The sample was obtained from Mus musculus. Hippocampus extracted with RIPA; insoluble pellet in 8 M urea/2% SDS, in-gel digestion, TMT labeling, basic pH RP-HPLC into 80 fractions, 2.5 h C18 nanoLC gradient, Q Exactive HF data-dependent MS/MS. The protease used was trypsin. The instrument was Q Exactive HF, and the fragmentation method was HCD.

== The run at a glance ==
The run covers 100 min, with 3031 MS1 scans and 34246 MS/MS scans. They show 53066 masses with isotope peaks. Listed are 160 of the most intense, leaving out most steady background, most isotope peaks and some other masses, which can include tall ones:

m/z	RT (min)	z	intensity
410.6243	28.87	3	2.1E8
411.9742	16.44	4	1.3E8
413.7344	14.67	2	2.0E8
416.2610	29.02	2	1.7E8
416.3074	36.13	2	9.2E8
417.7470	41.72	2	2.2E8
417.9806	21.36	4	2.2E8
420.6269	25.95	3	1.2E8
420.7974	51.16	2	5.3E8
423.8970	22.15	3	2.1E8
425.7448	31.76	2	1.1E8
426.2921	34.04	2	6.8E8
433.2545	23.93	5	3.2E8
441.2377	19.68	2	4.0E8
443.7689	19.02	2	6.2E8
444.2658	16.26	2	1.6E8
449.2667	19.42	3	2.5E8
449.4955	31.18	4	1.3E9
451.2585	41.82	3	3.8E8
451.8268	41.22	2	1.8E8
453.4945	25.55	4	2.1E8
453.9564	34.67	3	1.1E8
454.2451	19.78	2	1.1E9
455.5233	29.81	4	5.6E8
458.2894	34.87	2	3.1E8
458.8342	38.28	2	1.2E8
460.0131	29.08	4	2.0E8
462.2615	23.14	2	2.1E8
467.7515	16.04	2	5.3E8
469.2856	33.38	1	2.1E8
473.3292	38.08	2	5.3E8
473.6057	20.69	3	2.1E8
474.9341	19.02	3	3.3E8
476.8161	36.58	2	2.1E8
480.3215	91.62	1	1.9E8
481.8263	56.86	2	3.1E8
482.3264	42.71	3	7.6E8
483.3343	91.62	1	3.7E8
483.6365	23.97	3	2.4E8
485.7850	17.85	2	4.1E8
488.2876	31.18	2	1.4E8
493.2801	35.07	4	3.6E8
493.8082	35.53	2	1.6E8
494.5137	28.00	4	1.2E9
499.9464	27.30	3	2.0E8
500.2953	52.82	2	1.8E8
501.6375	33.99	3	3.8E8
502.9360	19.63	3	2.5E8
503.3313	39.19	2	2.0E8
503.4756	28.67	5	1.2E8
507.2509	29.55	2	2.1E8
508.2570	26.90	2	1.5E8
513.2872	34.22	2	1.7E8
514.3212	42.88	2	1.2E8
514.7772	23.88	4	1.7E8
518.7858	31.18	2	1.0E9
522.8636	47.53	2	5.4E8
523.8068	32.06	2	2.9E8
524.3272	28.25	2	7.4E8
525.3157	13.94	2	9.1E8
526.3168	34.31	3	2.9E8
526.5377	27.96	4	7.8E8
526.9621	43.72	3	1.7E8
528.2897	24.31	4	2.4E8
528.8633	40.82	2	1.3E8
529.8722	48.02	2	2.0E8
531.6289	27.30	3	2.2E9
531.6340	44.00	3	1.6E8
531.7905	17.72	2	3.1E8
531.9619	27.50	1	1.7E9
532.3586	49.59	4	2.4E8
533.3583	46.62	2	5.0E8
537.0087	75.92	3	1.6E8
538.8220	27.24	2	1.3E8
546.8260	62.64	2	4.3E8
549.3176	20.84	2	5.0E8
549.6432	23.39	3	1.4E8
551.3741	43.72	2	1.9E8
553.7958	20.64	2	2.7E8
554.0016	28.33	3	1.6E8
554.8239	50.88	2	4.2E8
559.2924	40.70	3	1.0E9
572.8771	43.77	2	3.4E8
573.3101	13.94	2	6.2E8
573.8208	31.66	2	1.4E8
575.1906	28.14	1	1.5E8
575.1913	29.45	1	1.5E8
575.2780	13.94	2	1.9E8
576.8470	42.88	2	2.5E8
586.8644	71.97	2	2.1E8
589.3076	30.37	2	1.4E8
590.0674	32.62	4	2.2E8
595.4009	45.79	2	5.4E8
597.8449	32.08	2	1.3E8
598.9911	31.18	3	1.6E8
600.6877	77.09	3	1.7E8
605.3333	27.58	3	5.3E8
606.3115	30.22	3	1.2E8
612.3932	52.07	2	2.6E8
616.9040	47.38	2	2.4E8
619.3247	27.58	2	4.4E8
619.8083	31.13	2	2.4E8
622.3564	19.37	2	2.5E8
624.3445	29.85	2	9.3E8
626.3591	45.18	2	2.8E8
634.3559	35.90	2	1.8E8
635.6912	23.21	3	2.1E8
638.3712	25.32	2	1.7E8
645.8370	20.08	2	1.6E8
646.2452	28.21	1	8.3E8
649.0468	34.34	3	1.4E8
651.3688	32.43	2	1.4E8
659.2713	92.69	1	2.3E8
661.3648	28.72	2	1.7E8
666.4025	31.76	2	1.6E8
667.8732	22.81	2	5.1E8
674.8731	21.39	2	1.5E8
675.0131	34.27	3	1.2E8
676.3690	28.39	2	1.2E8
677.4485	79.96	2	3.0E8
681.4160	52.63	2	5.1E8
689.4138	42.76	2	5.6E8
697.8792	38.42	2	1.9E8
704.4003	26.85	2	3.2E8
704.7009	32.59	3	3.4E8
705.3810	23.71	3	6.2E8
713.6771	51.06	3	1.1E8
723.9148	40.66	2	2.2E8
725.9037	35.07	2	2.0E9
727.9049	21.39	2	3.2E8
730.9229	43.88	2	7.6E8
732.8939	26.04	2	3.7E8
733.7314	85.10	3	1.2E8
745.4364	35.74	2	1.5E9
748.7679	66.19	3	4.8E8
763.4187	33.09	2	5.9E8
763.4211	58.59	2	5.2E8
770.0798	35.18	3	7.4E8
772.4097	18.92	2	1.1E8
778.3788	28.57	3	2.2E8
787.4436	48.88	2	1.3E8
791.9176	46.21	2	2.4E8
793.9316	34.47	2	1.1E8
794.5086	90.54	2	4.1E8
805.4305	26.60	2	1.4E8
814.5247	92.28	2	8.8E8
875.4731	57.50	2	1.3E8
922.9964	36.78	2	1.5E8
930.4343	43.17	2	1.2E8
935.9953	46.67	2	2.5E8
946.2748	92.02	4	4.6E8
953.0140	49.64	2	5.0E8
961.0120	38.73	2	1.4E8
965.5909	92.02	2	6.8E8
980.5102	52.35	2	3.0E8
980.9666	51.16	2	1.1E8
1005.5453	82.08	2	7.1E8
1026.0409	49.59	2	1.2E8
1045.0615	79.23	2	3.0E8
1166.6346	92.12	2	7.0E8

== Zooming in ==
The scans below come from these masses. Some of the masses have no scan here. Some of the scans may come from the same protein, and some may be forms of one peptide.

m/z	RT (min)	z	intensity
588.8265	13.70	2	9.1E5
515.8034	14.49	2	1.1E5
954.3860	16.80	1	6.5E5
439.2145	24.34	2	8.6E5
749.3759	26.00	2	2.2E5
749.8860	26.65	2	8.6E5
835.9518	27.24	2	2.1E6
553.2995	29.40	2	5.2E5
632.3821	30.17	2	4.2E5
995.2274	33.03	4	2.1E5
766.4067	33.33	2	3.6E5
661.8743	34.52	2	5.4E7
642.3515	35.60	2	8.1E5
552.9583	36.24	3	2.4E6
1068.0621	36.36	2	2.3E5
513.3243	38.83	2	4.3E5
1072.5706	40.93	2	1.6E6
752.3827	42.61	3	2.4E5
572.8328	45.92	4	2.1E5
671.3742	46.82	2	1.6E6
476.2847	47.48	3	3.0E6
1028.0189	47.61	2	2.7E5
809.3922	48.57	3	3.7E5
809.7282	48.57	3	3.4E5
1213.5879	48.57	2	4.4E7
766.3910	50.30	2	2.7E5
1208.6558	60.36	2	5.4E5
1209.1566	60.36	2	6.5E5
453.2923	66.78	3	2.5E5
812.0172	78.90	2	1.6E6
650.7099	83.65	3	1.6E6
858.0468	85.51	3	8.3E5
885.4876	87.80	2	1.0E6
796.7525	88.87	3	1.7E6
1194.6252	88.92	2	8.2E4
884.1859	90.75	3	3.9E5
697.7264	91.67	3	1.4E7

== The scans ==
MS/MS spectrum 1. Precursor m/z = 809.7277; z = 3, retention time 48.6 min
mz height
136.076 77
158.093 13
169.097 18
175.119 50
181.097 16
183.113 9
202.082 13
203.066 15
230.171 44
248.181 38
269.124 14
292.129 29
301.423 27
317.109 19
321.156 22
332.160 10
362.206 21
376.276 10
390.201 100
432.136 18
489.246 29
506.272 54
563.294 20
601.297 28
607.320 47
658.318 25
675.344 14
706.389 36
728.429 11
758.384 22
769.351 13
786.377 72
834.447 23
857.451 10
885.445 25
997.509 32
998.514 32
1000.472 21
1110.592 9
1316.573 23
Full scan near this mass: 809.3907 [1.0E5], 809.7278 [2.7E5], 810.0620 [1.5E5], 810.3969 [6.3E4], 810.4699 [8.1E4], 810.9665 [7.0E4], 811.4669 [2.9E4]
Fragment matches: 175.119: y1 +R, 506.272: y4 +PAY, 607.320: y5 +T, 706.389: y6 +V, 834.447: y7 +Q, 997.509: y8 +Y, 1110.592: y9 +I, 390.201: b1 +(tmt)-C(cam), 601.297: b3 +PN, 658.318: b4 +G, 786.377: b5 +Q, 885.445: b6 +V, 1000.472: b7 +D, 1316.573: b10 +SND, 158.093: y1-NH3, 321.156: y2-NH3, 489.246: y4-NH3, 769.351: b5-NH3, 362.206: a1, 758.384: a5, 857.451: a6, 169.097: int(PA), 202.082: int(SN), 203.066: int(DS), 269.124: int(PNG), 292.129: int(YQ), 317.109: int(DSN), 332.160: int(PAY), 432.136: int(DSND), 136.076: Y immonium, 230.171: intact tag, 998.514: y8 13C
Possible identities:
#1 (tmt)-C(cam)PNGQVDSNDIYQVTPAYR with an M+1 precursor - 0.99
Source protein: Tubulointerstitial nephritis antigen-like (Tinagl1, Q99JR5)

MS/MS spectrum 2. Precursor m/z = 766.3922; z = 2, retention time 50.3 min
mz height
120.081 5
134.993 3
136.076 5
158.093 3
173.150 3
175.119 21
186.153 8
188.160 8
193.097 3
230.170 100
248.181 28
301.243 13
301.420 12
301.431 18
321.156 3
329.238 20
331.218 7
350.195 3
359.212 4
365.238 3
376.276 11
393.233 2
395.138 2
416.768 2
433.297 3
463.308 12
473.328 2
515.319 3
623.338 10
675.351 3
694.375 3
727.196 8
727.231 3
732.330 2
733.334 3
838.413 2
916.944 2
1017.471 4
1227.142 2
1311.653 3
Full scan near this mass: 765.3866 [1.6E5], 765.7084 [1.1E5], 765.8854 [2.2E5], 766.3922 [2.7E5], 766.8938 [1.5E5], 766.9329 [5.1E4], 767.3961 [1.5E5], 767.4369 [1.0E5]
Fragment matches: 376.276: y1 +K(tmt), 463.308: y2 +S, 623.338: y3 +C(cam), 694.375: y4 +A, 1017.471: y6 +C(cam)Y, 329.238: b1 +(tmt)-V, 515.319: b2 +W, 675.351: b3 +C(cam), 838.413: b4 +Y, 301.243: a1, 395.138: int(C(cam)YA), 136.076: Y immonium, 230.170: intact tag
Possible identities:
#1 (tmt)-VWC(cam)YAC(cam)SK(tmt) - 0.99
Source protein: Ubiquitin carboxyl-terminal hydrolase 33 (Usp33, Q8R5K2)

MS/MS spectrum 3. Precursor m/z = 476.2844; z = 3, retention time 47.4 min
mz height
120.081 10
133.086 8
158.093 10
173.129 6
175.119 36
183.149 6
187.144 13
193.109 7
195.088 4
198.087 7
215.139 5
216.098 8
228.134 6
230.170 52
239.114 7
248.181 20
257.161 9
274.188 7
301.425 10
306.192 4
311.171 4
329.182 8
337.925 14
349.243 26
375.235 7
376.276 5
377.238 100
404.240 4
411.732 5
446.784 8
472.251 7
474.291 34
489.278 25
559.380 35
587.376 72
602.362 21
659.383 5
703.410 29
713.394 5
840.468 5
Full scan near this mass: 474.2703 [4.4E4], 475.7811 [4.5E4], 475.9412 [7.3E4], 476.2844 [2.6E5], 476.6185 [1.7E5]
Fragment matches: 175.119: y1 +R, 274.188: y2 +V, 375.235: y3 +T, 489.278: y4 +N, 602.362: y5 +I, 703.410: y6 +T, 840.468: y7 +H, 377.238: b1 +(tmt)-F, 474.291: b2 +P, 587.376: b3 +L, 158.093: y1-NH3, 257.161: y2-NH3, 472.251: y4-NH3, 411.732: y7-H2O++, 404.240: b5-H2O++, 349.243: a1, 559.380: a3, 187.144: int(TI-CO), 198.087: int(NT-H2O), 215.139: int(TI), 216.098: int(NT), 228.134: int(IN), 239.114: int(HT), 311.171: int(TIN-H2O), 329.182: int(TIN), 120.081: F immonium, 230.170: intact tag
Possible identities:
#1 (tmt)-FPLHTINTVR - 0.99
Source protein: Mitochondrial Rho GTPase 2 (Rhot2, Q8JZN7)

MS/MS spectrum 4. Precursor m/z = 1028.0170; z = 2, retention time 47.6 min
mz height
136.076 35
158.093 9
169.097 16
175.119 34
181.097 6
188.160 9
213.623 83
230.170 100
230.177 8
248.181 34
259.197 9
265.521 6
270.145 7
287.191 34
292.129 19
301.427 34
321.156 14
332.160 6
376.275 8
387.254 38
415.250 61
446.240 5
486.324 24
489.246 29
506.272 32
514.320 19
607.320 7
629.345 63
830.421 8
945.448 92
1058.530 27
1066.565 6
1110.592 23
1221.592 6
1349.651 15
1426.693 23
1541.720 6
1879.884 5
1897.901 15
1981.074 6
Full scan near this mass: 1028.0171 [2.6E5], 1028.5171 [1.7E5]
Fragment matches: 175.119: y1 +R, 506.272: y4 +PAY, 607.320: y5 +T, 1110.592: y9, 1426.693: y12 +SND, 1541.720: y13 +D, 287.191: b1 +(tmt)-G, 415.250: b2 +Q, 514.320: b3 +V, 629.345: b4 +D, 830.421: b6 +SN, 945.448: b7 +D, 1058.530: b8 +I, 1221.592: b9 +Y, 1349.651: b10 +Q, 158.093: y1-NH3, 321.156: y2-NH3, 489.246: y4-NH3, 259.197: a1, 387.254: a2, 486.324: a3, 169.097: int(PA), 270.145: int(TPA), 292.129: int(YQ), 332.160: int(PAY), 136.076: Y immonium, 230.170: intact tag
Possible identities:
#1 (tmt)-GQVDSNDIYQVTPAYR - 0.99
Source protein: Tubulointerstitial nephritis antigen-like (Tinagl1, Q99JR5)

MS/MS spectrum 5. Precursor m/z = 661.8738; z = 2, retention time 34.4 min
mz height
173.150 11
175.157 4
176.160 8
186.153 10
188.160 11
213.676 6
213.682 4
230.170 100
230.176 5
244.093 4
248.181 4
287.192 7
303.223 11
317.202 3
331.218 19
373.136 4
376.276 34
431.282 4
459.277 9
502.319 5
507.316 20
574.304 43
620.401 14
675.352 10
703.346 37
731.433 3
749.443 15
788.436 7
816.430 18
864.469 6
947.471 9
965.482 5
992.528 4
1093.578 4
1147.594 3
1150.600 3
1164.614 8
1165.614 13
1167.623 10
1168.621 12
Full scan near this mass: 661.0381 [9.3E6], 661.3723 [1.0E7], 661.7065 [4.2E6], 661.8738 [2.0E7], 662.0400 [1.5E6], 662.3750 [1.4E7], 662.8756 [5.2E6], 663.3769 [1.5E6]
Fragment matches: 376.276: y1 +K(tmt), 507.316: y2 +M, 620.401: y3 +L, 749.443: y4 +E, 864.469: y5 +D, 992.528: y6 +Q, 331.218: b1 +(tmt)-T, 459.277: b2 +Q, 574.304: b3 +D, 703.346: b4 +E, 816.430: b5 +L, 947.471: b6 +M, 731.433: y4-H2O, 303.223: a1, 431.282: a2, 675.352: a4, 788.436: a5, 244.093: int(QD), 373.136: int(QDE), 230.170: intact tag
Possible identities:
#1 (tmt)-TQDELMK(tmt) - 0.99
Source protein: Band 4.1-like protein 3 (Epb41l3, Q9WV92)

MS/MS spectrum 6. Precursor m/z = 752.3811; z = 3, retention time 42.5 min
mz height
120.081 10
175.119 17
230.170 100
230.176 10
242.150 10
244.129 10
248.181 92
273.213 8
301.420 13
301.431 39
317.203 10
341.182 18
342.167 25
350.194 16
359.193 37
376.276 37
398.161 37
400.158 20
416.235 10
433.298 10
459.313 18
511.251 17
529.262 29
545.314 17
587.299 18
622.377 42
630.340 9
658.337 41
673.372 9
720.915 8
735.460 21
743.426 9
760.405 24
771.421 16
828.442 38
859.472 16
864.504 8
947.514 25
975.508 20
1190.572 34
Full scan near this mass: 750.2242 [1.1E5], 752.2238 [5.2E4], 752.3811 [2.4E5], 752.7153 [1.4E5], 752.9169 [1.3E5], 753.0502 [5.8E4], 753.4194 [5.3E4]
Fragment matches: 376.276: y1 +K(tmt), 317.203: b1 +(tmt)-S, 545.314: b3 +LD, 673.372: b5 +GA, 760.405: b6 +S, 859.472: b7 +V, 1190.572: b10 +SEN(deam), 459.313: y2-CH4SO, 622.377: y3-CH4SO, 735.460: y4-CH4SO, 864.504: y5-CH4SO, 230.170: intact tag
Possible identities:
#1 (tmt)-SLDGASVSEN(deam)HEIYM(ox)K(tmt) - 0.65
#2 other - 0.35
Source protein: Band 4.1-like protein 3 (Epb41l3, Q9WV92), if the peptide is right

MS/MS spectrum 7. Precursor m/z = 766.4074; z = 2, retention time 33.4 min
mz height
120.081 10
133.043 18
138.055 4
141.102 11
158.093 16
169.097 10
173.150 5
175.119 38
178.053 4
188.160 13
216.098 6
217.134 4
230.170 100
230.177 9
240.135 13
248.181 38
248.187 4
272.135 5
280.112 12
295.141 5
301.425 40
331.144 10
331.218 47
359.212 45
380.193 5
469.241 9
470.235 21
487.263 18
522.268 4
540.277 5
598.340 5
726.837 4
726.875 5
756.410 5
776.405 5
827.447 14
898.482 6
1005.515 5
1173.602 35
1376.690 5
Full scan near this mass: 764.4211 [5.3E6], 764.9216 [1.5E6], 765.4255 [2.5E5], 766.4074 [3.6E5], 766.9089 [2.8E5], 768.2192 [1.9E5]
Fragment matches: 175.119: y1 +R, 487.263: y4 +PSQ, 776.405: y7 +AAF, 1005.515: y10 +ASA, 1173.602: y12 +PA, 359.212: b1 +(tmt)-E, 598.340: b4 +PAA, 756.410: b6 +SA, 827.447: b7 +A, 898.482: b8 +A, 158.093: y1-NH3, 470.235: y4-NH3, 380.193: y7-NH3++, 331.218: a1, 141.102: int(PA-CO), 169.097: int(PA), 216.098: int(SQ), 240.135: int(PAA), 469.241: int(PAASAA), 120.081: F immonium, 230.170: intact tag
Possible identities:
#1 (tmt)-EPAASAAAFPSQR - 0.99
Source protein: Zinc finger protein 281 (Znf281, Q99LI5)

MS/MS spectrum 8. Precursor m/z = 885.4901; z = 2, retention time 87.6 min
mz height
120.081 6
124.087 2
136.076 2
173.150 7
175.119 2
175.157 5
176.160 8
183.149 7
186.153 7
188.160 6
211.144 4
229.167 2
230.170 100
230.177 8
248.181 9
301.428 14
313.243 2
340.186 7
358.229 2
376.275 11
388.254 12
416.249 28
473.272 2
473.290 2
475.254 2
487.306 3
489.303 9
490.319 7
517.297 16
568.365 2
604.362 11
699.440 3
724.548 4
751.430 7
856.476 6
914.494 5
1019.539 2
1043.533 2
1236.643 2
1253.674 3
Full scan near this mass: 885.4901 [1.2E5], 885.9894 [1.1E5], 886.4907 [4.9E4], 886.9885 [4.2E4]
Fragment matches: 376.275: y1 +K(tmt), 490.319: y2 +N, 604.362: y3 +N, 751.430: y4 +F, 914.494: y5 +Y, 1043.533: y6 +E, 1253.674: y8 +PI, 416.249: b1 +(tmt)-W, 517.297: b2 +T, 856.476: b5 +PIE, 1019.539: b6 +Y, 473.290: y2-NH3, 1236.643: y8-NH3, 388.254: a1, 489.303: a2, 340.186: int(PIE), 120.081: F immonium, 136.076: Y immonium, 230.170: intact tag
Possible identities:
#1 (tmt)-WTPIEYFNNK(tmt) - 0.99
Source protein: Unconventional myosin-Ie (Myo1e, E9Q634) (or a close relative)

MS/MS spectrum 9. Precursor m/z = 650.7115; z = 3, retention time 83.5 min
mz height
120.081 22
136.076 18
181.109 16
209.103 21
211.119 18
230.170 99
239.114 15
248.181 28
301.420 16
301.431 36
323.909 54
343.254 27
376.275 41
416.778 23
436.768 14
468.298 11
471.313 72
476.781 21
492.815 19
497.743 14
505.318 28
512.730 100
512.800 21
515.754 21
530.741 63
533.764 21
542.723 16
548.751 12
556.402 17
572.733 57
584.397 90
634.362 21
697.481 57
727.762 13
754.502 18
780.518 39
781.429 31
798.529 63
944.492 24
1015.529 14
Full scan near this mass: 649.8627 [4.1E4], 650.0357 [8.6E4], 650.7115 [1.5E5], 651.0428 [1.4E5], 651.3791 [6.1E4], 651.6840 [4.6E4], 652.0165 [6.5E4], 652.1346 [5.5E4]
Fragment matches: 376.275: y1 +K(tmt), 505.318: y2 +E, 634.362: y3 +E, 781.429: y4 +F, 944.492: y5 +Y, 1015.529: y6 +A, 343.254: b1 +(tmt)-L, 471.313: b2 +Q, 584.397: b3 +L, 697.481: b4 +I, 798.529: b5 +T, 468.298: b6++ +H, 780.518: b5-H2O, 556.402: a3, 181.109: int(HA-CO), 209.103: int(HA), 211.119: int(TH-CO), 239.114: int(TH), 120.081: F immonium, 136.076: Y immonium, 230.170: intact tag
Possible identities:
#1 (tmt)-LQLITHAYFEEK(tmt) - 0.99
Source protein: Late secretory pathway protein AVL9 homolog (Avl9, Q80U56)

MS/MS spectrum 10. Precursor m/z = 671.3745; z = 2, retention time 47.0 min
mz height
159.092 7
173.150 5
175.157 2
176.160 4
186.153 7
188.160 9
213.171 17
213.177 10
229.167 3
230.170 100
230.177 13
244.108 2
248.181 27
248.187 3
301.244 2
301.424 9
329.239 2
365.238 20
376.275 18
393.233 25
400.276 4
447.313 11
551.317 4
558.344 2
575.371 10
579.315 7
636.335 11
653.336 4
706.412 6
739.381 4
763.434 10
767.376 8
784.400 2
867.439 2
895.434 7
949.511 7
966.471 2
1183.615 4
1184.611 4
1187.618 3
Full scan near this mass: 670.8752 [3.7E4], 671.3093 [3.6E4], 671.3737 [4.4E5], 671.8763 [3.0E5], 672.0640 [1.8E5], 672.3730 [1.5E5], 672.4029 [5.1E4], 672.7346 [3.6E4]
Fragment matches: 376.275: y1 +K(tmt), 447.313: y2 +A, 575.371: y3 +Q, 706.412: y4 +M, 763.434: y5 +G, 949.511: y6 +W, 393.233: b1 +(tmt)-Y, 579.315: b2 +W, 636.335: b3 +G, 767.376: b4 +M, 895.434: b5 +Q, 966.471: b6 +A, 558.344: y3-NH3, 365.238: a1, 551.317: a2, 739.381: a4, 867.439: a5, 159.092: W immonium, 230.170: intact tag
Possible identities:
#1 (tmt)-YWGMQAK(tmt) - 0.99
Source protein: Membrane-associated phosphatidylinositol transfer protein 1 (Pitpnm1, O35954)

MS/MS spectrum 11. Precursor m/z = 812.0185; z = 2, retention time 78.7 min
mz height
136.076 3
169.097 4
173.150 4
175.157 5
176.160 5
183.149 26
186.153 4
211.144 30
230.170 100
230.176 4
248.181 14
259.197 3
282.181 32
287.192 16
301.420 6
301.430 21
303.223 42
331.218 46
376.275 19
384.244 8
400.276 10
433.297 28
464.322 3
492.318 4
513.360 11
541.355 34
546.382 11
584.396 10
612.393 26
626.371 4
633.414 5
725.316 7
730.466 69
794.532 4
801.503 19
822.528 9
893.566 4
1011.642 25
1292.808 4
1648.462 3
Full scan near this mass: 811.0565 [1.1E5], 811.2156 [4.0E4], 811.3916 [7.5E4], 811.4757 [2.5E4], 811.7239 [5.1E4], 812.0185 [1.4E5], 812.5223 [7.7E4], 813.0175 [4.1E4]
Fragment matches: 376.275: y1 +K(tmt), 433.297: y2 +G, 546.382: y3 +L, 633.414: y4 +S, 730.466: y5 +P, 801.503: y6 +A, 1011.642: y8 +PL, 1292.808: y11 +PLA, 331.218: b1 +(tmt)-T, 541.355: b3 +PL, 612.393: b4 +A, 822.528: b6 +PL, 893.566: b7 +A, 303.223: a1, 400.276: a2, 513.360: a3, 584.396: a4, 794.532: a6, 169.097: int(AP), 183.149: int(PL-CO), 211.144: int(PL), 282.181: int(PLA), 492.318: int(PLAPL), 230.170: intact tag
Possible identities:
#1 (tmt)-TPLAPLAPSLGK(tmt) - 0.99
Source protein: Neuron navigator 1 (Nav1, Q8CH77)

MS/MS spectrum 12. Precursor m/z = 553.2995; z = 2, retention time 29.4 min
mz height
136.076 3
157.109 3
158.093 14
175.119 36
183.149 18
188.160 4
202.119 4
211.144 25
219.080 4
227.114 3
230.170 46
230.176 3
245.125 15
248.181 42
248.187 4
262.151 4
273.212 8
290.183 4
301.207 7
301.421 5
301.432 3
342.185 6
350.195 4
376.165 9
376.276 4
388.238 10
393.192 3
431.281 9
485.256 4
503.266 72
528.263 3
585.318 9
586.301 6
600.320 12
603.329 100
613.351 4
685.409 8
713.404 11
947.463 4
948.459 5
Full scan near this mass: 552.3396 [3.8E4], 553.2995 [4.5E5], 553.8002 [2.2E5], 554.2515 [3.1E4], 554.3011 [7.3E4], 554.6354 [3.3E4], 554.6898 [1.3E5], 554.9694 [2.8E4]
Fragment matches: 175.119: y1 +R, 262.151: y2 +S, 393.192: y3 +M, 603.329: y5 +PL, 301.207: b1 +(tmt)-A, 388.238: b2 +S, 503.266: b3 +D, 600.320: b4 +P, 713.404: b5 +L, 157.109: y1-H2O, 158.093: y1-NH3, 245.125: y2-NH3, 376.165: y3-NH3, 585.318: y5-H2O, 586.301: y5-NH3, 485.256: b3-H2O, 273.212: a1, 685.409: a5, 183.149: int(PL-CO), 211.144: int(PL), 219.080: int(MS), 342.185: int(PLM), 230.170: intact tag
Possible identities:
#1 (tmt)-ASDPLMSR - 0.99
Source protein: Rap guanine nucleotide exchange factor 2 (Rapgef2, Q8CHG7)

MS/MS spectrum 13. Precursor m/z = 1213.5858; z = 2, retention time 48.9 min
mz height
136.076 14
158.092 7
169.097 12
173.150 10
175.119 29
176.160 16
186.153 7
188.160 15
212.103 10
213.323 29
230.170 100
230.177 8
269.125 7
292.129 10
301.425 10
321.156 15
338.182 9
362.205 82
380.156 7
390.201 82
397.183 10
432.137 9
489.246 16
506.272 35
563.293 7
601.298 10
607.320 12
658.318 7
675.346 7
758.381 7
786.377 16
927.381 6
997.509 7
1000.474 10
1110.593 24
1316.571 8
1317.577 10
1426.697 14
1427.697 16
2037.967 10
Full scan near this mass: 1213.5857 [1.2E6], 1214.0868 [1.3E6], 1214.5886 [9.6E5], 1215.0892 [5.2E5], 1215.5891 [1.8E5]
Compared with scan 4, the neutral mass is about 371.14 Da heavier. Shared peaks include that scan's y1, y4, y5, y9 and y12. Moved by the same mass: scan 4's b1 to 658.318 (b4 here), b2 to 786.377 (b5 here), b4 to 1000.474 (b7 here), b7 to 1316.571 (b10 here).
Fragment matches: 175.119: y1 +R, 338.182: y2 +Y, 506.272: y4 +PA, 607.320: y5 +T, 997.509: y8 +YQV, 1110.593: y9 +I, 1426.697: y12 +SND, 390.201: b1 +(tmt)-C(cam), 601.298: b3 +PN, 658.318: b4 +G, 786.377: b5 +Q, 1000.474: b7 +VD, 1316.571: b10 +SND, 158.092: y1-NH3, 321.156: y2-NH3, 489.246: y4-NH3, 362.205: a1, 758.381: a5, 169.097: int(PA), 212.103: int(PN), 269.125: int(PNG), 292.129: int(YQ), 397.183: int(PNGQ), 432.137: int(DSND), 136.076: Y immonium, 230.170: intact tag, 1317.577: b10 13C, 1427.697: y12 13C
Possible identities:
#1 (tmt)-C(cam)PNGQVDSNDIYQVTPAYR - 0.99
Source protein: Tubulointerstitial nephritis antigen-like (Tinagl1, Q99JR5)

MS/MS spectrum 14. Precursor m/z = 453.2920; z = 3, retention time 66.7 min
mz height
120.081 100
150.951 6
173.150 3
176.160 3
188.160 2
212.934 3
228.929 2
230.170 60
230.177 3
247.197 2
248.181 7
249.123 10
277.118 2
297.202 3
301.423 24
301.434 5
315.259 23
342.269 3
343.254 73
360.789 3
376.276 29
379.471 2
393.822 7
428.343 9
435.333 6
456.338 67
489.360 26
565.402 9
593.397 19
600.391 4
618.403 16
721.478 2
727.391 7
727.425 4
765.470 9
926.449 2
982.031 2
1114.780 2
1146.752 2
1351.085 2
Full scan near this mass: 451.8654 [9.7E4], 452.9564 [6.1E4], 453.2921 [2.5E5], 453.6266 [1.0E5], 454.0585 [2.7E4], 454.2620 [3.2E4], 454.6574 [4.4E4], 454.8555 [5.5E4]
Fragment matches: 376.276: y1 +K(tmt), 489.360: y2 +I, 618.403: y3 +E, 765.470: y4 +F, 343.254: b1 +(tmt)-I, 456.338: b2 +I, 593.397: b3 +H, 297.202: b3++, 600.391: y3-H2O, 315.259: a1, 428.343: a2, 565.402: a3, 249.123: int(FE-CO), 277.118: int(FE), 120.081: F immonium, 230.170: intact tag
Possible identities:
#1 (tmt)-IIHFEIK(tmt) - 0.99
Source protein: Netrin-G1 (Ntng1, Q8R4G0)

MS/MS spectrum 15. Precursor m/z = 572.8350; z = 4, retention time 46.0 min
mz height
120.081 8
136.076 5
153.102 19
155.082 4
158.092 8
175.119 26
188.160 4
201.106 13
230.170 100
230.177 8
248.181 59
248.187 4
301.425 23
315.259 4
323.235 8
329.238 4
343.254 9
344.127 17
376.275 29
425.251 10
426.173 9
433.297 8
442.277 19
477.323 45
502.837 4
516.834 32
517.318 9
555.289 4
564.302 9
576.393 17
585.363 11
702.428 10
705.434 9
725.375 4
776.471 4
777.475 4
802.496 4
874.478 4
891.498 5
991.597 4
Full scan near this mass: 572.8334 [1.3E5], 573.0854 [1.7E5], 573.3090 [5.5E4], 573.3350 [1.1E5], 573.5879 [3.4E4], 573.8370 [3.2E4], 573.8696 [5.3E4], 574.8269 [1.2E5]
Fragment matches: 376.275: y1 +K(tmt), 477.323: y2 +T, 576.393: y3 +V, 705.434: y4 +E, 776.471: y5 +A, 891.498: y6 +D, 343.254: b1 +(tmt)-I, 516.834: b5++, 585.363: b6++ +H, 874.478: y6-NH3, 315.259: a1, 344.127: int(PMD), 120.081: F immonium, 230.170: intact tag
Possible identities:
#1 (tmt)-IFK(tmt)ANHPMDAEVTK(tmt) - 0.99
Source protein: AP-2 complex subunit alpha-1 (Ap2a1, P17426)

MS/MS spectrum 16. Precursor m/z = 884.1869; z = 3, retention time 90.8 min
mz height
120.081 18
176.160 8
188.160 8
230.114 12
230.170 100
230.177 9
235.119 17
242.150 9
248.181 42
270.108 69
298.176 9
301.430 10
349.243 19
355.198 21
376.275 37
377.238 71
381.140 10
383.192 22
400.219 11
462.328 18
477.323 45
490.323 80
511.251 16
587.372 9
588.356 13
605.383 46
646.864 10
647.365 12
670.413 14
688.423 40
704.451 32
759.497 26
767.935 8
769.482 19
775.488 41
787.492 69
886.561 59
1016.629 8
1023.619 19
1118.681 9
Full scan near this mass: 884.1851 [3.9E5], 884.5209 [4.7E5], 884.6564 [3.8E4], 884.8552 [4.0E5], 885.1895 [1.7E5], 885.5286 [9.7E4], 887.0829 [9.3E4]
Fragment matches: 376.275: y1 +K(tmt), 477.323: y2 +T, 605.383: y3 +Q, 704.451: y4 +V, 775.488: y5 +A, 1016.629: y7 +QL, 377.238: b1 +(tmt)-F, 490.323: b2 +L, 587.372: b3 +P, 688.423: b4 +T, 787.492: b5 +V, 886.561: b6 +V, 1023.619: b7 +H, 646.864: b10++ +PGD, 588.356: y3-NH3, 670.413: b4-H2O, 769.482: b5-H2O, 349.243: a1, 462.328: a2, 759.497: a5, 230.114: int(QT), 235.119: int(HP), 242.150: int(LQ), 270.108: int(PGD), 298.176: int(PTV), 383.192: int(PGDL), 400.219: int(AVQT), 511.251: int(PGDLQ), 120.081: F immonium, 230.170: intact tag, 647.365: b10++ 13C
Possible identities:
#1 (tmt)-FLPTVVHPGDLQTQLAVQTK(tmt) - 0.99
Source protein: AP-2 complex subunit alpha-1 (Ap2a1, P17426)

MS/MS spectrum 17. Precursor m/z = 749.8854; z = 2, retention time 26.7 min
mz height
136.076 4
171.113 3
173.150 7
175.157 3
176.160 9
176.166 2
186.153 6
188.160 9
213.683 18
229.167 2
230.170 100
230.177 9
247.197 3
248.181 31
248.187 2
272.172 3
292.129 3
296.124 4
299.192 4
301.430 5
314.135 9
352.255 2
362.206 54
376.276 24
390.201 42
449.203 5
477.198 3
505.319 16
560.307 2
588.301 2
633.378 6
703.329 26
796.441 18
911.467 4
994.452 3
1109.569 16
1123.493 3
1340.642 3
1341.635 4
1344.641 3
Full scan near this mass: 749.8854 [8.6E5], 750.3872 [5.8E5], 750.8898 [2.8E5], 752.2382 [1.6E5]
Fragment matches: 376.276: y1 +K(tmt), 505.319: y2 +E, 633.378: y3 +Q, 796.441: y4 +Y, 911.467: y5 +D, 1109.569: y7 +PT, 390.201: b1 +(tmt)-C(cam), 588.301: b3 +PT, 703.329: b4 +D, 994.452: b6 +YQ, 1123.493: b7 +E, 362.206: a1, 560.307: a3, 292.129: int(YQ), 296.124: int(PTD-H2O), 314.135: int(PTD), 477.198: int(PTDY), 136.076: Y immonium, 230.170: intact tag
Possible identities:
#1 (tmt)-C(cam)PTDYQEK(tmt) - 0.99
Source protein: G-protein coupled receptor-associated protein LMBRD2 (Lmbrd2, Q8C561)

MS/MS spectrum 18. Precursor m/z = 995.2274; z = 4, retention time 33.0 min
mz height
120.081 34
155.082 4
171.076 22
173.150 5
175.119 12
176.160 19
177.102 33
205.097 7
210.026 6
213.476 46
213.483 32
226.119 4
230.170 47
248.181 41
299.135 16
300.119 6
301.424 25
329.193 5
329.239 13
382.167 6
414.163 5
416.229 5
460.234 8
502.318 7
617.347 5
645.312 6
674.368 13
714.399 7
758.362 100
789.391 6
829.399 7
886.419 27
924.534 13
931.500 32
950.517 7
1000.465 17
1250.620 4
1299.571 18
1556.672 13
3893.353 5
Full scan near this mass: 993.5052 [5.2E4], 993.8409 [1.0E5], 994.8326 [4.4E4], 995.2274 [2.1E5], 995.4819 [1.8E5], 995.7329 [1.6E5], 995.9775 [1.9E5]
Fragment matches: no ion series assigned
Possible identities: not identified

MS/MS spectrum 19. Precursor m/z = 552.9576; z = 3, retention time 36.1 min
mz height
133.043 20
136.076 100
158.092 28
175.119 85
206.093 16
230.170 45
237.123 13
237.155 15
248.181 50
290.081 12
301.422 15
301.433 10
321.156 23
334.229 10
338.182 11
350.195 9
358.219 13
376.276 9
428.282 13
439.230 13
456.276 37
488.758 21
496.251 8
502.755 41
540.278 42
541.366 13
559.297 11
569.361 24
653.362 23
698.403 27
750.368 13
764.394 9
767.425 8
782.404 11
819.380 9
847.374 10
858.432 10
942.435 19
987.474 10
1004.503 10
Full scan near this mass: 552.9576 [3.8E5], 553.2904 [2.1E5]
Fragment matches: 175.119: y1 +R, 338.182: y2 +Y, 439.230: y3 +T, 540.278: y4 +T, 653.362: y5 +I, 782.404: y6 +E, 942.435: y7 +C(cam), 237.155: b2++ +(tmt)-SR, 358.219: b4++ +LE, 1004.503: b6 +C(cam)E, 502.755: b6++, 559.297: b7++ +I, 158.092: y1-NH3, 321.156: y2-NH3, 764.394: y6-H2O, 456.276: b2-NH3, 569.361: b3-NH3, 698.403: b4-NH3, 858.432: b5-NH3, 987.474: b6-NH3, 290.081: int(EC(cam)), 133.043: C(cam) immonium, 136.076: Y immonium, 230.170: intact tag
Possible identities:
#1 (tmt)-SRLEC(cam)EITTYR - 0.99

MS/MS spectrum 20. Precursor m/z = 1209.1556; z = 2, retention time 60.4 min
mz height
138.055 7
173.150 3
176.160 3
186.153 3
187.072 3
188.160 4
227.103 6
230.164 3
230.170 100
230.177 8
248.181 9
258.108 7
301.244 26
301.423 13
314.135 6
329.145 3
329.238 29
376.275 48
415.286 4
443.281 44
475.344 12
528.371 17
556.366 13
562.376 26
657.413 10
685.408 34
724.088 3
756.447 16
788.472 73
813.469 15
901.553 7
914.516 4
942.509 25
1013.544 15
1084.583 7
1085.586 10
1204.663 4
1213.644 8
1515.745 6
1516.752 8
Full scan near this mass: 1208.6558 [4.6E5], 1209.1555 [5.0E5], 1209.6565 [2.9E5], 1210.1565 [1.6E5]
Fragment matches: 376.275: y1 +K(tmt), 475.344: y2 +V, 562.376: y3 +S, 788.472: y5 +PE, 901.553: y6 +I, 1204.663: y9 +SSE, 329.238: b1 +(tmt)-V, 443.281: b2 +N, 556.366: b3 +L, 685.408: b4 +E, 756.447: b5 +A, 813.469: b6 +G, 942.509: b7 +E, 1013.544: b8 +A, 1084.583: b9 +A, 1515.745: b13, 301.244: a1, 415.286: a2, 528.371: a3, 657.413: a4, 914.516: a7, 187.072: int(GE), 227.103: int(PE), 258.108: int(EAG), 314.135: int(PES), 329.145: int(AGEA), 230.170: intact tag, 1085.586: b9 13C, 1516.752: b13 13C
Possible identities:
#1 (tmt)-VNLEAGEAAQSSEIPESVK(tmt) with an M+1 precursor - 0.98
Source protein: Paraneoplastic antigen-like protein 8A (Pnma8a, Q80VM8)

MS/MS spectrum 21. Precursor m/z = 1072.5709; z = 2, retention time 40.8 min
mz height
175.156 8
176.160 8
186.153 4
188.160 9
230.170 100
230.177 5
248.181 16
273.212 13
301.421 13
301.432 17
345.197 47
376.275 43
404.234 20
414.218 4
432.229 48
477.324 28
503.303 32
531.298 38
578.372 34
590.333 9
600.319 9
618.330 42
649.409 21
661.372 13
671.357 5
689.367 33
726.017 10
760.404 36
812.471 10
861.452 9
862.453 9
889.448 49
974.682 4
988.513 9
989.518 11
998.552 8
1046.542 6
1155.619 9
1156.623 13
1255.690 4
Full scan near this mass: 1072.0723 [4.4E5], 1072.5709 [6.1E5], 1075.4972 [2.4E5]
Fragment matches: 376.275: y1 +K(tmt), 477.324: y2 +T, 578.372: y3 +T, 649.409: y4 +A, 812.471: y5 +Y, 1155.619: y9, 345.197: b1 +(tmt)-D, 432.229: b2 +S, 531.298: b3 +V, 618.330: b4 +S, 689.367: b5 +A, 760.404: b6 +A, 889.448: b7 +E, 988.513: b8 +V, 414.218: b2-H2O, 600.319: b4-H2O, 671.357: b5-H2O, 404.234: a2, 503.303: a3, 590.333: a4, 661.372: a5, 861.452: a7, 230.170: intact tag, 862.453: a7 13C, 989.518: b8 13C, 1156.623: y9 13C
Possible identities:
#1 (tmt)-DSVSAAEVGTGQYATTK(tmt) with an M+1 precursor - 0.90
Source protein: Band 4.1-like protein 3 (Epb41l3, Q9WV92)

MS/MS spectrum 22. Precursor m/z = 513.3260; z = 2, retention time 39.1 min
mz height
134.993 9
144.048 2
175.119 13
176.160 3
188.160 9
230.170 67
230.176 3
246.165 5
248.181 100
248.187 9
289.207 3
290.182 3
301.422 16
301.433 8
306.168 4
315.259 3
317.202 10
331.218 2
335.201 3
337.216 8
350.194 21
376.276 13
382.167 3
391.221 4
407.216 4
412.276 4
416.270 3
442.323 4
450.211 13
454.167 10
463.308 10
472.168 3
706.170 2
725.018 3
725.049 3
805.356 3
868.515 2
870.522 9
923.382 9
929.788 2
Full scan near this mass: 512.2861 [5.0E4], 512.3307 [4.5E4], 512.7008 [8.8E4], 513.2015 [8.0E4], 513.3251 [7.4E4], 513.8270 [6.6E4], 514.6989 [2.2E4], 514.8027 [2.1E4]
Fragment matches: no ion series assigned
Possible identities: unknown

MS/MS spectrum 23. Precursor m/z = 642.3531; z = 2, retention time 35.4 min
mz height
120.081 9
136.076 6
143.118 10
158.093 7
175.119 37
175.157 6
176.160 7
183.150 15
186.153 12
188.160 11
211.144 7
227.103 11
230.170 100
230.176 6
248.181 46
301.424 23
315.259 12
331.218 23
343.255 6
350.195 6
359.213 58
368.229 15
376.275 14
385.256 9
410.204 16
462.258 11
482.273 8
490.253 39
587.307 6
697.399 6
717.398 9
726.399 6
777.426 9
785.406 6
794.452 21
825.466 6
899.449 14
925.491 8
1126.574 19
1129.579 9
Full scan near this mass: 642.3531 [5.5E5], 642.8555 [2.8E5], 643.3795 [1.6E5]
Fragment matches: 175.119: y1 +R, 385.256: y3 +PI, 697.399: y6 +PTN, 794.452: y7 +P, 925.491: y8 +M, 359.213: b1 +(tmt)-E, 490.253: b2 +M, 587.307: b3 +P, 785.406: b5 +PT, 899.449: b6 +N, 158.093: y1-NH3, 368.229: y3-NH3, 482.273: y4-NH3, 777.426: y7-NH3, 331.218: a1, 462.258: a2, 183.150: int(PI-CO), 211.144: int(PI), 410.204: int(PPTN), 230.170: intact tag
Possible identities:
#1 (tmt)-EMPPTNPIR - 0.99
Source protein: 14-3-3 protein sigma (Sfn, O70456)

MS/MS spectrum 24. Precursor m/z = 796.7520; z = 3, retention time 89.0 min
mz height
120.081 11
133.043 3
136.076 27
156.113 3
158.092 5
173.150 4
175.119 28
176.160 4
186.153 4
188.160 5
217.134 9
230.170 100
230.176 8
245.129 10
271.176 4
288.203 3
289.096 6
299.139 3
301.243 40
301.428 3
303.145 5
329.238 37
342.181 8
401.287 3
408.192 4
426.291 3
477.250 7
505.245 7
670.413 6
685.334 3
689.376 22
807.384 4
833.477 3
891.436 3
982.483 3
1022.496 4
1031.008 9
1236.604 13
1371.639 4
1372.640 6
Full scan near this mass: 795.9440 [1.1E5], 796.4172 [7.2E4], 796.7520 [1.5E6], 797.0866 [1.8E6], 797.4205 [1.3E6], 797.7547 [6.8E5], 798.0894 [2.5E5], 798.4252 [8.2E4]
Fragment matches: 175.119: y1 +R, 288.203: y2 +L, 401.287: y3 +L, 689.376: y5 +C(cam)Q, 891.436: y7 +SD, 1236.604: y10 +PTF, 329.238: b1 +(tmt)-V, 426.291: b2 +P, 670.413: b4 +PF, 833.477: b5 +Y, 158.092: y1-NH3, 271.176: y2-NH3, 301.243: a1, 217.134: int(PF-CO), 245.129: int(PF), 289.096: int(C(cam)Q), 342.181: int(PPF), 408.192: int(PFY), 505.245: int(PPFY), 120.081: F immonium, 133.043: C(cam) immonium, 136.076: Y immonium, 230.170: intact tag
Possible identities:
#1 (tmt)-VPPFYYRPTFSDC(cam)QLLR - 0.99
Source protein: ArfGAP with dual PH domains 1 (Adap1, E9PY16)

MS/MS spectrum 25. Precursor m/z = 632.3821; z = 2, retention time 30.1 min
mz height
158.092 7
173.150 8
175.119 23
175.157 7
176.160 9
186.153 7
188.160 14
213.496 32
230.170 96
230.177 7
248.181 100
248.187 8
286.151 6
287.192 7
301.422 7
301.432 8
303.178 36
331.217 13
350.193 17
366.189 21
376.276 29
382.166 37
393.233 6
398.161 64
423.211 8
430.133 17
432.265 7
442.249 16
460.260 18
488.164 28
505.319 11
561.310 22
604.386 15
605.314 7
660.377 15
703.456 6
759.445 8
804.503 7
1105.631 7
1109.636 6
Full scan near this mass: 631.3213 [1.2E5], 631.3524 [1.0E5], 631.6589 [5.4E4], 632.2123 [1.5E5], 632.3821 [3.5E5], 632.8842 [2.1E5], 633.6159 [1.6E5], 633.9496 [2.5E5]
Fragment matches: 376.276: y1 +K(tmt), 505.319: y2 +E, 604.386: y3 +V, 703.456: y4 +V, 804.503: y5 +T, 331.217: b1 +(tmt)-T, 460.260: b2 +E, 561.310: b3 +T, 660.377: b4 +V, 759.445: b5 +V, 442.249: b2-H2O, 432.265: a2, 230.170: intact tag
Possible identities:
#1 (tmt)-TETVVEK(tmt) - 0.99
Source protein: Plexin-B1 (Plxnb1, Q8CJH3)

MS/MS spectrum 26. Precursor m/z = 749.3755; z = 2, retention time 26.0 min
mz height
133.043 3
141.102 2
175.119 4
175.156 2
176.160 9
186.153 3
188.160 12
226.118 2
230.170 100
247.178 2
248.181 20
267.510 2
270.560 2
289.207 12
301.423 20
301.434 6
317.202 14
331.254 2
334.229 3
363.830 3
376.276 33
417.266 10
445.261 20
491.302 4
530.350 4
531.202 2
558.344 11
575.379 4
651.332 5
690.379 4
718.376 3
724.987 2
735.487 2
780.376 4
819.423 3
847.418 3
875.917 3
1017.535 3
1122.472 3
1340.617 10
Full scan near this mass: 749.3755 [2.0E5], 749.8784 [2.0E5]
Fragment matches: 376.276: y1 +K(tmt), 651.332: y3 +DC(cam), 780.376: y4 +Q(deam), 317.202: b1 +(tmt)-S, 558.344: b4 +LGA, 718.376: b5 +C(cam), 847.418: b6 +Q(deam), 1122.472: b8 +DC(cam), 289.207: a1, 530.350: a4, 690.379: a5, 819.423: a6, 133.043: C(cam) immonium, 230.170: intact tag
Possible identities:
#1 (tmt)-SLGAC(cam)Q(deam)DC(cam)K(tmt) - 0.90
#2 (tmt)-SLGAC(cam)Q(deam)C(cam)DK(tmt) - 0.10
The order of two neighbouring residues is in doubt.
Source protein: Ubiquitin carboxyl-terminal hydrolase 33 (Usp33, Q8R5K2)

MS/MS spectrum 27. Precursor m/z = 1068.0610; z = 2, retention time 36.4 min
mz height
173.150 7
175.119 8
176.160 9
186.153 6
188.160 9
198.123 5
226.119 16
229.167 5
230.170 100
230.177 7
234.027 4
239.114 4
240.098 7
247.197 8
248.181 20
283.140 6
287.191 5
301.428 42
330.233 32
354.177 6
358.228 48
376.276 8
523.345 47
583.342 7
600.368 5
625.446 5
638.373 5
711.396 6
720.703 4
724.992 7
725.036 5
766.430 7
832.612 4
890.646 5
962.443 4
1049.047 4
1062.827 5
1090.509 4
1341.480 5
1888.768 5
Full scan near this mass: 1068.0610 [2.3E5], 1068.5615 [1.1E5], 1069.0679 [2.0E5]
Fragment matches: 376.276: y1 +K(tmt), 523.345: y2 +F, 638.373: y3 +D, 766.430: y4 +Q, 358.228: b1 +(tmt)-Q, 583.342: b3 +PQ, 711.396: b4 +Q, 330.233: a1, 354.177: int(PQQ), 230.170: intact tag
Possible identities:
#1 (tmt)-QPQQTQENSVQDFK(tmt) - 0.99
Source protein: Ubiquitin carboxyl-terminal hydrolase 33 (Usp33, Q8R5K2)

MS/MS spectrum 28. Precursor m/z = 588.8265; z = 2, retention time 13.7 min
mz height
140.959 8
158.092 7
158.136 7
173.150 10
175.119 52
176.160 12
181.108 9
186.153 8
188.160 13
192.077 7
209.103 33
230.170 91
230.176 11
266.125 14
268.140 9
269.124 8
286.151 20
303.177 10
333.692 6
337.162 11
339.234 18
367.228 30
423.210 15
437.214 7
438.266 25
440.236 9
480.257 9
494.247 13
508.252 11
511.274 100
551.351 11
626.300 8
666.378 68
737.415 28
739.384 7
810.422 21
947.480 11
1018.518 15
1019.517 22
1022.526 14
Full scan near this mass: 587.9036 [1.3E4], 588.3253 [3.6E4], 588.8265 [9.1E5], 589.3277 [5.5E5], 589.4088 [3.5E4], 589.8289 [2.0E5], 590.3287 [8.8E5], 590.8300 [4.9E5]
Fragment matches: 175.119: y1 +R, 303.177: y2 +Q, 440.236: y3 +H, 511.274: y4 +A, 626.300: y5 +D, 739.384: y6 +L, 810.422: y7 +A, 367.228: b1 +(tmt)-H, 438.266: b2 +A, 551.351: b3 +L, 666.378: b4 +D, 333.692: b4++, 737.415: b5 +A, 158.092: y1-NH3, 286.151: y2-NH3, 423.210: y3-NH3, 494.247: y4-NH3, 339.234: a1, 181.108: int(AH-CO), 209.103: int(AH), 266.125: int(HQ), 337.162: int(AHQ), 437.214: int(LDAH), 230.170: intact tag
Possible identities:
#1 (tmt)-HALDAHQR - 0.99
Source protein: V-type proton ATPase subunit F (Atp6v1f, Q9D1K2)

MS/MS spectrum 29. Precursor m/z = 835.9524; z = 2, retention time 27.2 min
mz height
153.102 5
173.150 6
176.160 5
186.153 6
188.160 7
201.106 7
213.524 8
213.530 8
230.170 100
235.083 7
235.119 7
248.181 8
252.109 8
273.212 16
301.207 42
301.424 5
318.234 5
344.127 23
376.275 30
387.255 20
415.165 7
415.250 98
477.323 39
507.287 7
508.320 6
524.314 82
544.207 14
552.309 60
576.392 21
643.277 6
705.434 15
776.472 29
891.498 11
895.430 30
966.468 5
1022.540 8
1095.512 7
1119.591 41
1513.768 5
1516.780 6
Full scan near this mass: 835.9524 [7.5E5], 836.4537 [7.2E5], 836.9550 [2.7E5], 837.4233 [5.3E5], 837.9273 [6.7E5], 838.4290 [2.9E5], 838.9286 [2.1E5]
Compared with scan 15, the neutral mass is about 617.42 Da lighter. The peaks in common include scan 15's y1, y2, y3, y4, y5 and y6.
Fragment matches: 376.275: y1 +K(tmt), 477.323: y2 +T, 576.392: y3 +V, 705.434: y4 +E, 776.472: y5 +A, 891.498: y6 +D, 1022.540: y7 +M, 1119.591: y8 +P, 301.207: b1 +(tmt)-A, 415.250: b2 +N, 552.309: b3 +H, 895.430: b6 +PMD, 966.468: b7 +A, 1095.512: b8 +E, 273.212: a1, 387.255: a2, 524.314: a3, 235.119: int(HP), 252.109: int(NH), 344.127: int(PMD), 415.165: int(PMDA), 544.207: int(PMDAE), 643.277: int(PMDAEV), 230.170: intact tag
Possible identities:
#1 (tmt)-ANHPMDAEVTK(tmt) - 0.99
Source protein: AP-2 complex subunit alpha-1 (Ap2a1, P17426)

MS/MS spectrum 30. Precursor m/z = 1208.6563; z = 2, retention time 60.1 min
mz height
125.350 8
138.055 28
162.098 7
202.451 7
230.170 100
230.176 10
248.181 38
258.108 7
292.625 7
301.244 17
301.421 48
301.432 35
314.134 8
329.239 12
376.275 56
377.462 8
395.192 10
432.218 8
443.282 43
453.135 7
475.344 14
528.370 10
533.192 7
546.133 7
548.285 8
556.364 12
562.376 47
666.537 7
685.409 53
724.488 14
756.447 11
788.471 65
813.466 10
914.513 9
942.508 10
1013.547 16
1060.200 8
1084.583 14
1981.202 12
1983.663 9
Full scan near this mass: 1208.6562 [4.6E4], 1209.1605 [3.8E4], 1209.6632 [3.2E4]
Fragment matches: 376.275: y1 +K(tmt), 475.344: y2 +V, 562.376: y3 +S, 788.471: y5 +PE, 329.239: b1 +(tmt)-V, 443.282: b2 +N, 556.364: b3 +L, 685.409: b4 +E, 756.447: b5 +A, 813.466: b6 +G, 942.508: b7 +E, 1013.547: b8 +A, 1084.583: b9 +A, 301.244: a1, 528.370: a3, 914.513: a7, 258.108: int(EAG), 314.134: int(PES), 230.170: intact tag
Possible identities:
#1 (tmt)-VNLEAGEAAQSSEIPESVK(tmt) - 0.99
Source protein: Paraneoplastic antigen-like protein 8A (Pnma8a, Q80VM8)

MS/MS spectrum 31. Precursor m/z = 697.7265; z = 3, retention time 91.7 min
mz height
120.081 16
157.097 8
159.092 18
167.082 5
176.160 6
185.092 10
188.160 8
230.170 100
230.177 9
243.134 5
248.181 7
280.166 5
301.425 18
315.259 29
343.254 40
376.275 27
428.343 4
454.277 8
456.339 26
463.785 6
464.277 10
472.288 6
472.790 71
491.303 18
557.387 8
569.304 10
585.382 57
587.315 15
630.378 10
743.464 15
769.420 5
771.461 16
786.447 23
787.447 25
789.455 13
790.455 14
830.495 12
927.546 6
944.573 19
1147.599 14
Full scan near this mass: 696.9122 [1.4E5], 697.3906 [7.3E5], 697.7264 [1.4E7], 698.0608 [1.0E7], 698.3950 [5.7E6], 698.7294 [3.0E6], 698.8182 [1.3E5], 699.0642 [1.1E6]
Fragment matches: 376.275: y1 +K(tmt), 491.303: y2 +D, 944.573: y6, 472.790: y6++, 343.254: b1 +(tmt)-L, 456.339: b2 +L, 585.382: b3 +E, 771.461: b4 +W, 1147.599: b7 +FND, 630.378: y3-NH3, 743.464: y4-NH3, 830.495: y5-NH3, 927.546: y6-NH3, 463.785: y6-H2O++, 464.277: y6-NH3++, 315.259: a1, 428.343: a2, 557.387: a3, 157.097: int(PS-CO), 167.082: int(PS-H2O), 185.092: int(PS), 243.134: int(LE), 454.277: int(PSLR), 569.304: int(PSLRD), 120.081: F immonium, 159.092: W immonium, 230.170: intact tag
Possible identities:
#1 (tmt)-LLEWFNDPSLRDK(tmt) - 0.99
Source protein: Rap guanine nucleotide exchange factor 2 (Rapgef2, Q8CHG7)

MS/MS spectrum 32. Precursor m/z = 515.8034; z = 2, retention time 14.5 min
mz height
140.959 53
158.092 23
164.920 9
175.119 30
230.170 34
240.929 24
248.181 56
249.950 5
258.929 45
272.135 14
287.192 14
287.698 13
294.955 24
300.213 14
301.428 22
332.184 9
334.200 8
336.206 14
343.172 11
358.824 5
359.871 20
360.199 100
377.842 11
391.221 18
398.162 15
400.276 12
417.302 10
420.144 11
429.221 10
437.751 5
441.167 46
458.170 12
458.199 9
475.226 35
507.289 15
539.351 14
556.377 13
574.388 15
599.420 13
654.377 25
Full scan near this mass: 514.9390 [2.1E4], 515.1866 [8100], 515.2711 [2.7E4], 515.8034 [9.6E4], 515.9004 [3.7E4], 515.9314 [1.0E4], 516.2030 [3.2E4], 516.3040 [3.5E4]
Fragment matches: 175.119: y1 +R, 360.199: y4 +AGG, 475.226: y5 +D, 287.192: b1 +(tmt)-G, 400.276: b2 +I, 556.377: b3 +R, 336.206: b4++ +D, 158.092: y1-NH3, 272.135: y3-NH3, 343.172: y4-NH3, 458.199: y5-NH3, 539.351: b3-NH3, 654.377: b4-NH3, 507.289: prec-NH3++, 230.170: intact tag
Possible identities:
#1 (tmt)-GIRDAGGR - 0.80
#2 other - 0.20
Source protein: Tubulointerstitial nephritis antigen-like (Tinagl1, Q99JR5), if the peptide is right

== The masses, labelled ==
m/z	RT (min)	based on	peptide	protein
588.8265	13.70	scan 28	(tmt)-HALDAHQR	Atp6v1f
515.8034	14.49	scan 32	(tmt)-GIRDAGGR (uncertain)	Tinagl1, if the peptide is right
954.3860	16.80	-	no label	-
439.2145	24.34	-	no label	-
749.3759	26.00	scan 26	(tmt)-SLGAC(cam)Q(deam)DC(cam)K(tmt)	Usp33
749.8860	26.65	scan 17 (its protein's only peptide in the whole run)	(tmt)-C(cam)PTDYQEK(tmt)	Lmbrd2 (rests on one peptide)
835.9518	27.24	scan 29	(tmt)-ANHPMDAEVTK(tmt)	Ap2a1
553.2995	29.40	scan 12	(tmt)-ASDPLMSR	Rapgef2
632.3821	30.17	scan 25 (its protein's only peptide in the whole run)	(tmt)-TETVVEK(tmt)	Plxnb1 (rests on one peptide)
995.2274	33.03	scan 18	no label	-
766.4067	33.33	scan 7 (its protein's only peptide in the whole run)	(tmt)-EPAASAAAFPSQR	Znf281 (rests on one peptide)
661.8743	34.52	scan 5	(tmt)-TQDELMK(tmt)	Epb41l3
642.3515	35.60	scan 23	(tmt)-EMPPTNPIR	Sfn
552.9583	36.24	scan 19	(tmt)-SRLEC(cam)EITTYR	-
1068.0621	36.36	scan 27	(tmt)-QPQQTQENSVQDFK(tmt)	Usp33
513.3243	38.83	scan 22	no label	-
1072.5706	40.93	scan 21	(tmt)-DSVSAAEVGTGQYATTK(tmt) with an M+1 precursor	Epb41l3
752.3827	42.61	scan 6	(tmt)-SLDGASVSEN(deam)HEIYM(ox)K(tmt) (uncertain)	Epb41l3, if the peptide is right
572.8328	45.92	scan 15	(tmt)-IFK(tmt)ANHPMDAEVTK(tmt)	Ap2a1
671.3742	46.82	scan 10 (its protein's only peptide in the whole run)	(tmt)-YWGMQAK(tmt)	Pitpnm1 (rests on one peptide)
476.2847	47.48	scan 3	(tmt)-FPLHTINTVR	Rhot2
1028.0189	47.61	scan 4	(tmt)-GQVDSNDIYQVTPAYR	Tinagl1
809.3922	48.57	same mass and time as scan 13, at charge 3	(tmt)-C(cam)PNGQVDSNDIYQVTPAYR	Tinagl1
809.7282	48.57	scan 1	(tmt)-C(cam)PNGQVDSNDIYQVTPAYR with an M+1 precursor	Tinagl1
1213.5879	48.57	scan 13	(tmt)-C(cam)PNGQVDSNDIYQVTPAYR	Tinagl1
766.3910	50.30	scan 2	(tmt)-VWC(cam)YAC(cam)SK(tmt)	Usp33
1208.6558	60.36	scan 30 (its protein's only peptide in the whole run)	(tmt)-VNLEAGEAAQSSEIPESVK(tmt)	Pnma8a (rests on one peptide)
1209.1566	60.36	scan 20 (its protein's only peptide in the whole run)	(tmt)-VNLEAGEAAQSSEIPESVK(tmt) with an M+1 precursor	Pnma8a (rests on one peptide)
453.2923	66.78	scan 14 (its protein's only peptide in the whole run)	(tmt)-IIHFEIK(tmt)	Ntng1 (rests on one peptide)
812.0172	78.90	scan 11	(tmt)-TPLAPLAPSLGK(tmt)	Nav1
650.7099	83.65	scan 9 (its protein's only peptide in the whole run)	(tmt)-LQLITHAYFEEK(tmt)	Avl9 (rests on one peptide)
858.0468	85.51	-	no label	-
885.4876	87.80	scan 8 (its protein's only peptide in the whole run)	(tmt)-WTPIEYFNNK(tmt)	Myo1e (or a close relative) (rests on one peptide)
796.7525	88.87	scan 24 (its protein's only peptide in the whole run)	(tmt)-VPPFYYRPTFSDC(cam)QLLR	Adap1 (rests on one peptide)
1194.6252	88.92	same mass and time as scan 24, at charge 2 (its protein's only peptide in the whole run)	(tmt)-VPPFYYRPTFSDC(cam)QLLR	Adap1 (rests on one peptide)
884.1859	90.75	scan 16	(tmt)-FLPTVVHPGDLQTQLAVQTK(tmt)	Ap2a1
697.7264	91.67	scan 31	(tmt)-LLEWFNDPSLRDK(tmt)	Rapgef2

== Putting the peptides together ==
- Scans 1, 4 and 13: 2 peptides of Tubulointerstitial nephritis antigen-like (Tinagl1, Q99JR5). These scans cover residues 326-344 of its 466 residues. Scan 32 may belong here too.
- Scans 2, 26 and 27: 3 peptides of Ubiquitin carboxyl-terminal hydrolase 33 (Usp33, Q8R5K2). These scans cover residues 26-34, 81-88 and 107-120 of its 909 residues.
- Scans 5 and 21: 2 peptides of Band 4.1-like protein 3 (Epb41l3, Q9WV92). These scans cover residues 467-483 and 563-569 of its 929 residues. Scan 6 may belong here too.
- Scans 12 and 31: 2 peptides of Rap guanine nucleotide exchange factor 2 (Rapgef2, Q8CHG7). These scans cover residues 97-104 and 316-328 of its 1496 residues.
- Scans 15, 16 and 29: 3 peptides of AP-2 complex subunit alpha-1 (Ap2a1, P17426). These scans cover residues 791-810 and 892-905 of its 977 residues.